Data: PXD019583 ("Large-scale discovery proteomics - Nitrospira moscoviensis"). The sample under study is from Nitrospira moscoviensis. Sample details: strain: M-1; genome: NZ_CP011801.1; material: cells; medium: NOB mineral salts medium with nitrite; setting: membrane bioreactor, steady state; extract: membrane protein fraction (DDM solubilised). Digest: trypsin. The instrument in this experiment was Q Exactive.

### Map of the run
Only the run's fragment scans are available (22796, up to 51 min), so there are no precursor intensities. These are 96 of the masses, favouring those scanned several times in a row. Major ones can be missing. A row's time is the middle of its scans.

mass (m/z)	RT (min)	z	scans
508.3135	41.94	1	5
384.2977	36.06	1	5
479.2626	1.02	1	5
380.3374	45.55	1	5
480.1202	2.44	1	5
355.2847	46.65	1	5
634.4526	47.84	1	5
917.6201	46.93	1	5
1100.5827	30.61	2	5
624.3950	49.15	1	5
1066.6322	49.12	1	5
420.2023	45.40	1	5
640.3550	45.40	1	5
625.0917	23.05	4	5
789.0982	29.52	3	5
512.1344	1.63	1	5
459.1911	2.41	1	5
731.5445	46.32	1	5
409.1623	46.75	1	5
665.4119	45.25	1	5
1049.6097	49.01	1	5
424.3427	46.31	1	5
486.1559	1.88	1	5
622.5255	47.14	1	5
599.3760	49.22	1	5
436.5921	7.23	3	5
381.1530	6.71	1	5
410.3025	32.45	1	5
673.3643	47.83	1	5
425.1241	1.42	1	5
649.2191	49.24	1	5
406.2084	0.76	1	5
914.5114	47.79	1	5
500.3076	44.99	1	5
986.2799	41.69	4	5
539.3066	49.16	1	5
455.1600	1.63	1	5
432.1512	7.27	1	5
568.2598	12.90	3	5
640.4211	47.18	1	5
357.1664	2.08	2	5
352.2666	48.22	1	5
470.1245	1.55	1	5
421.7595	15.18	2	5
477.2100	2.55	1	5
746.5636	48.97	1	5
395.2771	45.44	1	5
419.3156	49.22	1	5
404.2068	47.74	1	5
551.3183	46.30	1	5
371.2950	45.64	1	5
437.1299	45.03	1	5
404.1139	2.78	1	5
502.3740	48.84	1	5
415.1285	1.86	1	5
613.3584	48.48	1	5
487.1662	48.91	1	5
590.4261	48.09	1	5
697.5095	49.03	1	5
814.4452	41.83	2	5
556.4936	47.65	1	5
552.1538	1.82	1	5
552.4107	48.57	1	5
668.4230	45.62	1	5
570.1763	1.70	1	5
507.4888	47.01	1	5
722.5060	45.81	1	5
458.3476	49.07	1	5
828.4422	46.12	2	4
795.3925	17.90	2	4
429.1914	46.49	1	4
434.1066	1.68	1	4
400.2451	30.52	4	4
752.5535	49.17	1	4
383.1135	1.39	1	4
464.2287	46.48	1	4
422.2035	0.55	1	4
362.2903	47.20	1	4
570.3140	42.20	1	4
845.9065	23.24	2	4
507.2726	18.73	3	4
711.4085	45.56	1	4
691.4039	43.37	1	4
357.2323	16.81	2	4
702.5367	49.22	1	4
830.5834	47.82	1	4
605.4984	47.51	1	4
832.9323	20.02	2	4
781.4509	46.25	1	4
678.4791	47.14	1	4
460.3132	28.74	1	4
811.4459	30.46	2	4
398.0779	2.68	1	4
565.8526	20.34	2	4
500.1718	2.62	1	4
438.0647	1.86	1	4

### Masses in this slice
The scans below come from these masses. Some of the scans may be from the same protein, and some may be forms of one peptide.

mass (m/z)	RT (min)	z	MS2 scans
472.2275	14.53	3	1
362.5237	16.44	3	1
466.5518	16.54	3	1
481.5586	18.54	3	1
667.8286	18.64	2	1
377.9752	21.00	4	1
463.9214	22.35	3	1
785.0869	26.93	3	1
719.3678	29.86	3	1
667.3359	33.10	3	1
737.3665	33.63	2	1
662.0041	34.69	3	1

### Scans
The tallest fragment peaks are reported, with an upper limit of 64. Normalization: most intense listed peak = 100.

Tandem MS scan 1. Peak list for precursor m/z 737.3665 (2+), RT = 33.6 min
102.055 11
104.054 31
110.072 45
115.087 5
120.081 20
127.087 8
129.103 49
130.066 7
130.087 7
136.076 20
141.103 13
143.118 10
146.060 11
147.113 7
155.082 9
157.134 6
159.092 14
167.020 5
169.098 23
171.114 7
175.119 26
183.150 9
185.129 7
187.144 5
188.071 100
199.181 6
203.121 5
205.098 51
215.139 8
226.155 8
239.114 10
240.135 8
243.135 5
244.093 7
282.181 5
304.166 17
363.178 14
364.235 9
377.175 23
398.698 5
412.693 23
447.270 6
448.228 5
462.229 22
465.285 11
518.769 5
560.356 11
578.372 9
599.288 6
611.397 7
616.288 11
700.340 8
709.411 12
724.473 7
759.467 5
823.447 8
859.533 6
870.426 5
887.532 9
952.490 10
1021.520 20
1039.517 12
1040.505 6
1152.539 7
Suggested sequence: LLHTLMNESMVW 0.99
Source protein: Plastocyanin-like domain-containing protein (NITMOv2_3660, A0A0K2GHG0)
Assignments:
  205.098 y1
  110.072 imm. H
  104.054 imm. M
  1021.520 b9-H2O
  304.166 y2
  159.092 imm. W
  1039.517 b9
  709.411 b6
  465.285 b4
  560.356 b5-H2O
  102.055 imm. E
  952.490 b8
  578.372 b5
  364.235 b3
  823.447 b7
  1152.539 b10-H2O
  199.181 a2
  447.270 b4-H2O

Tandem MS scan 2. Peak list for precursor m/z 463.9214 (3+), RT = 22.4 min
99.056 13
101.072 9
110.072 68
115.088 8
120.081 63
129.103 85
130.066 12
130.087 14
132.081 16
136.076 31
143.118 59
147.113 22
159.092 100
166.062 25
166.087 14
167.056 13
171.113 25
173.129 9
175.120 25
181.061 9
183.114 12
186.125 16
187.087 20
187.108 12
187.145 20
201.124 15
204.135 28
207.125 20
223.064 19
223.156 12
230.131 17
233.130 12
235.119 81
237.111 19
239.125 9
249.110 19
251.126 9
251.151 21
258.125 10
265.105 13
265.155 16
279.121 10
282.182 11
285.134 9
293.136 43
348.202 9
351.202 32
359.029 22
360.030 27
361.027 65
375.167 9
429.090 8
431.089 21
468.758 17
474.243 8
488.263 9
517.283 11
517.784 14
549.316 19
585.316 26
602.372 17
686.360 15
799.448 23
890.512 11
Suggested sequence: VAWPHLTPHFGK 0.99
Source protein: Plastocyanin-like domain-containing protein (NITMOv2_3660, A0A0K2GHG0)
Assignments:
  159.092 imm. W
  129.103 y1-H2O
  110.072 imm. H
  120.081 imm. F
  143.118 a2
  351.202 y3
  204.135 y2
  585.316 y5
  171.113 b2
  799.448 y7
  147.113 y1
  468.758 y8 2+
  186.125 y2-H2O
  686.360 y6
  130.087 y1-NH3
  517.784 y9 2+ isotope
  187.108 y2-NH3
  517.283 y9 2+
  348.202 internal PHL
  488.263 y4

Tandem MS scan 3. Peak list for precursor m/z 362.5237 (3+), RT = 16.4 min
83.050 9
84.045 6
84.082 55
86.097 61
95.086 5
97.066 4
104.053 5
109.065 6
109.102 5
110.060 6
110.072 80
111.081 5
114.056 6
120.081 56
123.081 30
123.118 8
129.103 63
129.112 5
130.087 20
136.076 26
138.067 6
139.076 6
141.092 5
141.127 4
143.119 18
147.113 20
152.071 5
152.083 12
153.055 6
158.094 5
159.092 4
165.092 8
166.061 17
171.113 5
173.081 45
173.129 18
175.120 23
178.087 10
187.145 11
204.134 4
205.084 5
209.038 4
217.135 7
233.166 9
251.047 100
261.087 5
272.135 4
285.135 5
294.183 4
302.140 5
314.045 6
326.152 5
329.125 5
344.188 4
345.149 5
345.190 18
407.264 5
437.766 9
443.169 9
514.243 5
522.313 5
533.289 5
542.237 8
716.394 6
Suggested sequence: [Formyl]-HYNVHFIK 0.40 or anything else 0.60
Source protein: Plastocyanin-like domain-containing protein (NITMOv2_3660, A0A0K2GHG0), if the peptide is right
Assignments:
  110.072 imm. H
  129.103 y1-H2O
  86.097 imm. L/I
  120.081 imm. F
  84.082 imm. K-NH3
  136.076 imm. Y
  147.113 y1
  130.087 y1-NH3
  166.061 b1
  443.169 b3
  542.237 b4
  138.067 a1
  514.243 a4
  407.264 y3
  329.125 b2
  204.134 y3 2+

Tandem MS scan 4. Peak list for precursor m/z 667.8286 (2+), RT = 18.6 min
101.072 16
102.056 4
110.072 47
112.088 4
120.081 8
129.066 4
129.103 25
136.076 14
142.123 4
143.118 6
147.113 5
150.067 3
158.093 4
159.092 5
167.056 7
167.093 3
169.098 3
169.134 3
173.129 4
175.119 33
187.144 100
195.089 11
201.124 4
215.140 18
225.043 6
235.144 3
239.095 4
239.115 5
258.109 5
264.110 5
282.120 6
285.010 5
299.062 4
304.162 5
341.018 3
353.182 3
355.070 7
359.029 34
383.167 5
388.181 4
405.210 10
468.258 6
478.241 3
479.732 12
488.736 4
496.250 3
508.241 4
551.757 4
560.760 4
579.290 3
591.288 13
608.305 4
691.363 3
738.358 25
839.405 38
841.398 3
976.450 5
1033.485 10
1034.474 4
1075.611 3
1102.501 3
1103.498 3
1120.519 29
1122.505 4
Suggested sequence: TLSGHTFWTER 0.99
Source protein: Plastocyanin-like domain-containing protein (NITMOv2_3660, A0A0K2GHG0)
Assignments:
  187.144 a2
  110.072 imm. H
  839.405 y6
  175.119 y1
  1120.519 y9
  738.358 y5
  215.140 b2
  591.288 y4
  479.732 y7-H2O 2+
  195.089 internal GH
  1033.485 y8
  405.210 y3
  120.081 imm. F
  282.120 internal SGH
  468.258 a5
  239.115 internal HT
  383.167 internal SGHT
  304.162 y2
  159.092 imm. W
  264.110 internal SGH-H2O
  560.760 y9 2+
  173.129 internal LS-CO
  488.736 y7 2+
  388.181 y3-NH3
  551.757 y9-H2O 2+
  608.305 y10-H2O 2+
  102.056 imm. E
  158.093 y1-NH3
  112.088 imm. R-NH3
  201.124 internal LS
  508.241 y8-H2O 2+
  1103.498 y9-NH3
  496.250 b5
  167.093 internal GH-CO
  1102.501 y9-H2O
  478.241 b5-H2O
  579.290 b6-H2O

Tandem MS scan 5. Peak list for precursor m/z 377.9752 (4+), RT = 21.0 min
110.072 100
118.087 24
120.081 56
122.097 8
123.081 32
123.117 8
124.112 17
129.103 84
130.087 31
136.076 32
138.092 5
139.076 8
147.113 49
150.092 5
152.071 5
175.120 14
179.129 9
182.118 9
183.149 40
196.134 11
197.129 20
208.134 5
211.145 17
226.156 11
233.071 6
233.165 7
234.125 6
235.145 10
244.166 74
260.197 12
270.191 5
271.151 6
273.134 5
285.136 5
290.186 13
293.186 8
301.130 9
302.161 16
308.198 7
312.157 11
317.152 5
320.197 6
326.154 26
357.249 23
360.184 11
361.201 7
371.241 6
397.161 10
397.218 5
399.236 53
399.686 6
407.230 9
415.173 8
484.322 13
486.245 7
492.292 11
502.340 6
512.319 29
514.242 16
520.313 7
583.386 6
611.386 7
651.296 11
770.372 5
Suggested sequence: HYNVHFIKLPIK 0.99
Source protein: Plastocyanin-like domain-containing protein (NITMOv2_3660, A0A0K2GHG0)
Assignments:
  110.072 imm. H
  129.103 y1-H2O
  120.081 imm. F
  147.113 y1
  136.076 imm. Y
  130.087 y1-NH3
  326.154 b5 2+
  357.249 y3
  514.242 b4
  260.197 y2
  651.296 b5
  397.161 b3-H2O
  179.129 y3 2+
  301.130 b2
  415.173 b3
  486.245 a4
  502.340 internal FIKL
  399.686 b6 2+
  317.152 b5-H2O 2+
  273.134 a2
Probably mixed in: RIEIVLYPK, charge 3, m/z 377.57; its peaks: y2 244.166, b2 270.191, b3 399.236, y3 407.230, b4 512.319, y4 520.313, b5 611.386

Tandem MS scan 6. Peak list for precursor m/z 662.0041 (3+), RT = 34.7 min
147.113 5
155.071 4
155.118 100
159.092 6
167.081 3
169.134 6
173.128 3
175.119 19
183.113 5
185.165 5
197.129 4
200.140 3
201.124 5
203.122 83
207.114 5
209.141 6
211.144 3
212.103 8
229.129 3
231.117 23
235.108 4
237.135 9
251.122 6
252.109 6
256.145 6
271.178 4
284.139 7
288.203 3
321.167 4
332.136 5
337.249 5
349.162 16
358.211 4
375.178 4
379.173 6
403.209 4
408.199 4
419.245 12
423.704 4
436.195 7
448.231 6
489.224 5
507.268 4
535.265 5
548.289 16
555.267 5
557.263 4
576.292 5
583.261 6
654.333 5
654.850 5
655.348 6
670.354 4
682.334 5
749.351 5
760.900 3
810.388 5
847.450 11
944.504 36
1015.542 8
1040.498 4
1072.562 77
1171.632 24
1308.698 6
Suggested sequence: VMFSPNHVGAPWLEMIR 0.99
Source protein: Plastocyanin-like domain-containing protein (NITMOv2_3660, A0A0K2GHG0)
Assignments:
  203.122 a2
  1072.562 y9
  944.504 y7
  1171.632 y10
  231.117 b2
  175.119 y1
  548.289 y4
  349.162 internal PNH
  419.245 y3
  847.450 y6
  237.135 internal HV
  212.103 internal PN
  1015.542 y8
  436.195 internal SPNH
  284.139 internal PW
  256.145 internal PW-CO
  1308.698 y11
  159.092 imm. W
  448.231 internal PNHV
  209.141 internal HV-CO
  655.348 y11 2+ isotope
  252.109 internal NH
  654.850 y11 2+
  576.292 internal PNHVGA
  207.114 internal FS-CO
  235.108 internal FS
  408.199 internal NHVG
  1040.498 b10
  271.178 y2-NH3
  288.203 y2

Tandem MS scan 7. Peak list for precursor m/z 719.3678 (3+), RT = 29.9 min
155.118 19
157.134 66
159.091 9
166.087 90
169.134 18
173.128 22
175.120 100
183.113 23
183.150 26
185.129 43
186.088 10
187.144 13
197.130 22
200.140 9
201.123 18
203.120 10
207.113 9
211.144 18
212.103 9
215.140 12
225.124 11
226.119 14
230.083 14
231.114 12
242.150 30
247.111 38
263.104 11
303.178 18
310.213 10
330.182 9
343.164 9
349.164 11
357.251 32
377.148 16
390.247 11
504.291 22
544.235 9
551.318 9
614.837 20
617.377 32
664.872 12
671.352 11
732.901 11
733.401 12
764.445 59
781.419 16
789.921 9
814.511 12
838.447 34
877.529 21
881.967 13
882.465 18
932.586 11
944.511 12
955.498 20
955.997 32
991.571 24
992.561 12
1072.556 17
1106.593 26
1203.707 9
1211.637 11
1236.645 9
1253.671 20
Suggested sequence: VM[Oxidation]FSPNHVGAPWLEMIRR 0.90
Source protein: Plastocyanin-like domain-containing protein (NITMOv2_3660, A0A0K2GHG0)
Assignments:
  175.120 y1
  247.111 b2
  838.447 y14 2+
  955.997 y16 2+ isotope
  183.113 b2-CH4SO
  614.837 y10 2+
  955.498 y16 2+
  882.465 y15 2+ isotope
  226.119 internal GAP
  881.967 y15 2+
  733.401 y12 2+ isotope
  349.164 internal PNH
  732.901 y12 2+
  1211.637 y10-NH3
  789.921 y13 2+
  330.182 b3-CH4SO
  159.091 imm. W

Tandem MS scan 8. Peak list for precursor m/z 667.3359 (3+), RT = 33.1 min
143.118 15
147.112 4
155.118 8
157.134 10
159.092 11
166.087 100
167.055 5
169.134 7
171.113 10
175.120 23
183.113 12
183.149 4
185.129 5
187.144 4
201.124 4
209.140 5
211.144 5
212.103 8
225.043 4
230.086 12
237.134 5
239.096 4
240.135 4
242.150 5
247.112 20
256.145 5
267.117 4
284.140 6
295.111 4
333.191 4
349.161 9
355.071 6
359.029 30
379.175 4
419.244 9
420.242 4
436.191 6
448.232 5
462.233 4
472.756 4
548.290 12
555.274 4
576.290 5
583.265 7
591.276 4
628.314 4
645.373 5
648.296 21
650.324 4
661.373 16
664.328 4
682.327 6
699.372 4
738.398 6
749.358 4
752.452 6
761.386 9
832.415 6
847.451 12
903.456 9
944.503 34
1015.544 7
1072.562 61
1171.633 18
Compared with scan 6, this peptide measures about 16.00 Da heavier. Shared peaks include that scan's y1, y3, y4, y6, y7, y8, y9 and y10. Moved by the same mass: scan 6's b2 to 247.112.
Suggested sequence: VM[Oxidation]FSPNHVGAPWLEMIR 0.99
Source protein: Plastocyanin-like domain-containing protein (NITMOv2_3660, A0A0K2GHG0)
Assignments:
  1072.562 y9
  944.503 y7
  175.120 y1
  247.112 b2
  1171.633 y10
  661.373 y5
  847.451 y6
  183.113 b2-CH4SO
  548.290 y4
  159.092 imm. W
  349.161 internal PNH
  419.244 y3
  1015.544 y8
  448.232 internal PNHV
  576.290 internal PNHVGA
  628.314 b6-CH4SO
  472.756 y7 2+

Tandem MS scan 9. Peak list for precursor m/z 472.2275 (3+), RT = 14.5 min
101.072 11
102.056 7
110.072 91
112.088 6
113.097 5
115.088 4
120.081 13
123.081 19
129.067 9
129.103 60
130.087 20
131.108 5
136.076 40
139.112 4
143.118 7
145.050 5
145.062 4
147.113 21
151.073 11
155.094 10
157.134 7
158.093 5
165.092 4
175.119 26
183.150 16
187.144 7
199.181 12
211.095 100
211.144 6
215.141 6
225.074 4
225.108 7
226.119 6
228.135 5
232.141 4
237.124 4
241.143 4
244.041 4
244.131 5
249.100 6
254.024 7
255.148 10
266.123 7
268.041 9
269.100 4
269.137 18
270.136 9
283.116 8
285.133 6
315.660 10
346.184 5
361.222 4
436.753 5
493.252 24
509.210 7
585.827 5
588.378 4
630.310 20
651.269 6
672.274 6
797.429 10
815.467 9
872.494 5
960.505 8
Suggested sequence: HQAGDYIHFNGR 0.99
Source protein: Plastocyanin-like domain-containing protein (NITMOv2_3660, A0A0K2GHG0)
Assignments:
  110.072 imm. H
  136.076 imm. Y
  175.119 y1
  493.252 y4
  630.310 y5
  120.081 imm. F
  101.072 imm. Q
  315.660 y5 2+
  266.123 b2
  509.210 b5
  249.100 b2-NH3
  672.274 b6
  112.088 imm. R-NH3
  346.184 y3
  158.093 y1-NH3
  232.141 y2

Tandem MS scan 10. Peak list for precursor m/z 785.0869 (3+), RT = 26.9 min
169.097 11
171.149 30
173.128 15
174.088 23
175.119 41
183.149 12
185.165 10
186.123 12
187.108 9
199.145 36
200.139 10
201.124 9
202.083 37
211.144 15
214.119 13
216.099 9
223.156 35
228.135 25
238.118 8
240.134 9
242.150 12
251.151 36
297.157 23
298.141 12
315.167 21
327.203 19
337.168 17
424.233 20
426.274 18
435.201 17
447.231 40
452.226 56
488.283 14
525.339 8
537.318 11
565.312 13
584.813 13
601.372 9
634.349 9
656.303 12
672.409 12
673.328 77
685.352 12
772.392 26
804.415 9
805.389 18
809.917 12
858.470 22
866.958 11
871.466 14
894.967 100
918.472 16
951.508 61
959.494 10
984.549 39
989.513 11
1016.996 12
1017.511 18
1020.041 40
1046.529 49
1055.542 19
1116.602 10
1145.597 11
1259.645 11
Suggested sequence: NSIHIGIAERYDLVVPEAGGSR 0.90
Source protein: Plastocyanin-like domain-containing protein (NITMOv2_3660, A0A0K2GHG0)
Assignments:
  894.967 y17 2+
  673.328 y7
  951.508 y18 2+
  452.226 b4
  175.119 y1
  447.231 y5
  1020.041 y19 2+
  984.549 y10
  202.083 b2
  251.151 internal IH
  199.145 internal VV
  223.156 internal IH-CO
  171.149 internal VV-CO
  772.392 y8
  297.157 b3-H2O
  174.088 a2
  315.167 b3
  424.233 a4
  435.201 b4-NH3
  337.168 y7 2+
  918.472 b9-NH3
  173.128 internal SI-CO
  871.466 y9
  565.312 b5
  656.303 y7-NH3
  685.352 b12 2+
  298.141 b3-NH3
  809.917 y15 2+
  242.150 internal GIA
  537.318 a5
  201.124 internal SI

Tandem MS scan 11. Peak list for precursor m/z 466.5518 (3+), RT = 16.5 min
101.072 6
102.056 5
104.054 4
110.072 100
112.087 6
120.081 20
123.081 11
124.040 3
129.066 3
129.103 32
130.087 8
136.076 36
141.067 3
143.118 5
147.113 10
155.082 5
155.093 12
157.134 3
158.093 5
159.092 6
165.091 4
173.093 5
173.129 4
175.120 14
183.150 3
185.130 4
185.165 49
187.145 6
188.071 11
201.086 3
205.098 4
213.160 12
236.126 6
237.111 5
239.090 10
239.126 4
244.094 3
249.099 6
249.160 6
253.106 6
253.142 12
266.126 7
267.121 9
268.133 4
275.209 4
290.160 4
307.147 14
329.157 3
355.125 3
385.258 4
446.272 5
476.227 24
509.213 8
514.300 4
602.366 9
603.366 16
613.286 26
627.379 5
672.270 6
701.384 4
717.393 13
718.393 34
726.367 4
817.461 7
Compared with scan 9, the neutral mass is about 17.03 Da lighter. Recurring here: that scan's b2, b5, b6 and y1. Moved by the same mass, divided by the ion's charge: scan 9's y3 to 329.157, y4 to 476.227, y5 to 613.286, y5 2+ to 307.147.
Suggested sequence: HQAGDYIHFN[Ammonia-loss]GR 0.70 or anything else 0.30
Source protein: Plastocyanin-like domain-containing protein (NITMOv2_3660, A0A0K2GHG0), if the peptide is right
Assignments:
  110.072 imm. H
  136.076 imm. Y
  613.286 y5
  476.227 y4
  120.081 imm. F
  175.120 y1
  307.147 y5 2+
  509.213 b5
  266.126 b2
  249.099 b2-NH3
  112.087 imm. R-NH3
  101.072 imm. Q
  672.270 b6
  158.093 y1-NH3
  726.367 y6
  244.094 internal AGD
  329.157 y3
  129.066 internal AG

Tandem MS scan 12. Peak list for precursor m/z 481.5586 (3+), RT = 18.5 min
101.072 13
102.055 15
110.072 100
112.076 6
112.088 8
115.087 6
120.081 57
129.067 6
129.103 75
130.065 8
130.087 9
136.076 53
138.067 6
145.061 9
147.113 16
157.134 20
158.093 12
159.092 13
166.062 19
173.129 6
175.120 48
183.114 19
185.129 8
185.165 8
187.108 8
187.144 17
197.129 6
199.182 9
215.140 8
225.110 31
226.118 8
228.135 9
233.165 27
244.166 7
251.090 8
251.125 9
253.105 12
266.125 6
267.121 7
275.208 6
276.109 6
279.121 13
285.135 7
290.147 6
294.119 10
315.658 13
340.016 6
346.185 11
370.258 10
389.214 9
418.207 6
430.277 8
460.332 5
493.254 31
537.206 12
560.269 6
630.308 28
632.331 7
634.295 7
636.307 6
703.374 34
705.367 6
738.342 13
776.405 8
Relative to scan 9, this peptide measures about 27.99 Da heavier. The peaks in common include that scan's y1, y3, y4, y5 and y5 2+. Moved by the same mass: scan 9's b2 to 294.119, b5 to 537.206.
Suggested sequence: [Formyl]-HQAGDYIHFNGR 0.90
Source protein: Plastocyanin-like domain-containing protein (NITMOv2_3660, A0A0K2GHG0)
Assignments:
  110.072 imm. H
  120.081 imm. F
  136.076 imm. Y
  175.120 y1
  493.254 y4
  630.308 y5
  166.062 b1
  101.072 imm. Q
  315.658 y5 2+
  537.206 b5
  158.093 y1-NH3
  346.185 y3
  294.119 b2
  112.088 imm. R-NH3
  285.135 internal HF
  266.125 a2
  138.067 a1
  129.067 internal AG
  276.109 b2-H2O

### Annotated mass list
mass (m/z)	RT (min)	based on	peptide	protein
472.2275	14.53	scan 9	HQAGDYIHFNGR	Plastocyanin-like domain-containing protein (A0A0K2GHG0)
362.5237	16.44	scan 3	[Formyl]-HYNVHFIK (only a guess)	Plastocyanin-like domain-containing protein (A0A0K2GHG0), if the peptide is right
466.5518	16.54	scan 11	HQAGDYIHFN[Ammonia-loss]GR (uncertain)	Plastocyanin-like domain-containing protein (A0A0K2GHG0), if the peptide is right
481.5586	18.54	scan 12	[Formyl]-HQAGDYIHFNGR	Plastocyanin-like domain-containing protein (A0A0K2GHG0)
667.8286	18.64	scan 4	TLSGHTFWTER	Plastocyanin-like domain-containing protein (A0A0K2GHG0)
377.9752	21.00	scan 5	HYNVHFIKLPIK	Plastocyanin-like domain-containing protein (A0A0K2GHG0)
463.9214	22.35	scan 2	VAWPHLTPHFGK	Plastocyanin-like domain-containing protein (A0A0K2GHG0)
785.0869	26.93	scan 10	NSIHIGIAERYDLVVPEAGGSR	Plastocyanin-like domain-containing protein (A0A0K2GHG0)
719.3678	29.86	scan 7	VM[Oxidation]FSPNHVGAPWLEMIRR	Plastocyanin-like domain-containing protein (A0A0K2GHG0)
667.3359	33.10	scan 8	VM[Oxidation]FSPNHVGAPWLEMIR	Plastocyanin-like domain-containing protein (A0A0K2GHG0)
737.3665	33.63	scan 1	LLHTLMNESMVW	Plastocyanin-like domain-containing protein (A0A0K2GHG0)
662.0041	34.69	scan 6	VMFSPNHVGAPWLEMIR	Plastocyanin-like domain-containing protein (A0A0K2GHG0)

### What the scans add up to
- Scans 1, 2, 4, 5, 6, 7, 8, 9, 10 and 12: 8 peptides of Plastocyanin-like domain-containing protein (NITMOv2_3660, A0A0K2GHG0). These scans cover residues 673-684, 686-703, 733-744, 1115-1137 and 1146-1179 of its 1614 residues. Scans 3 and 11 may belong here too.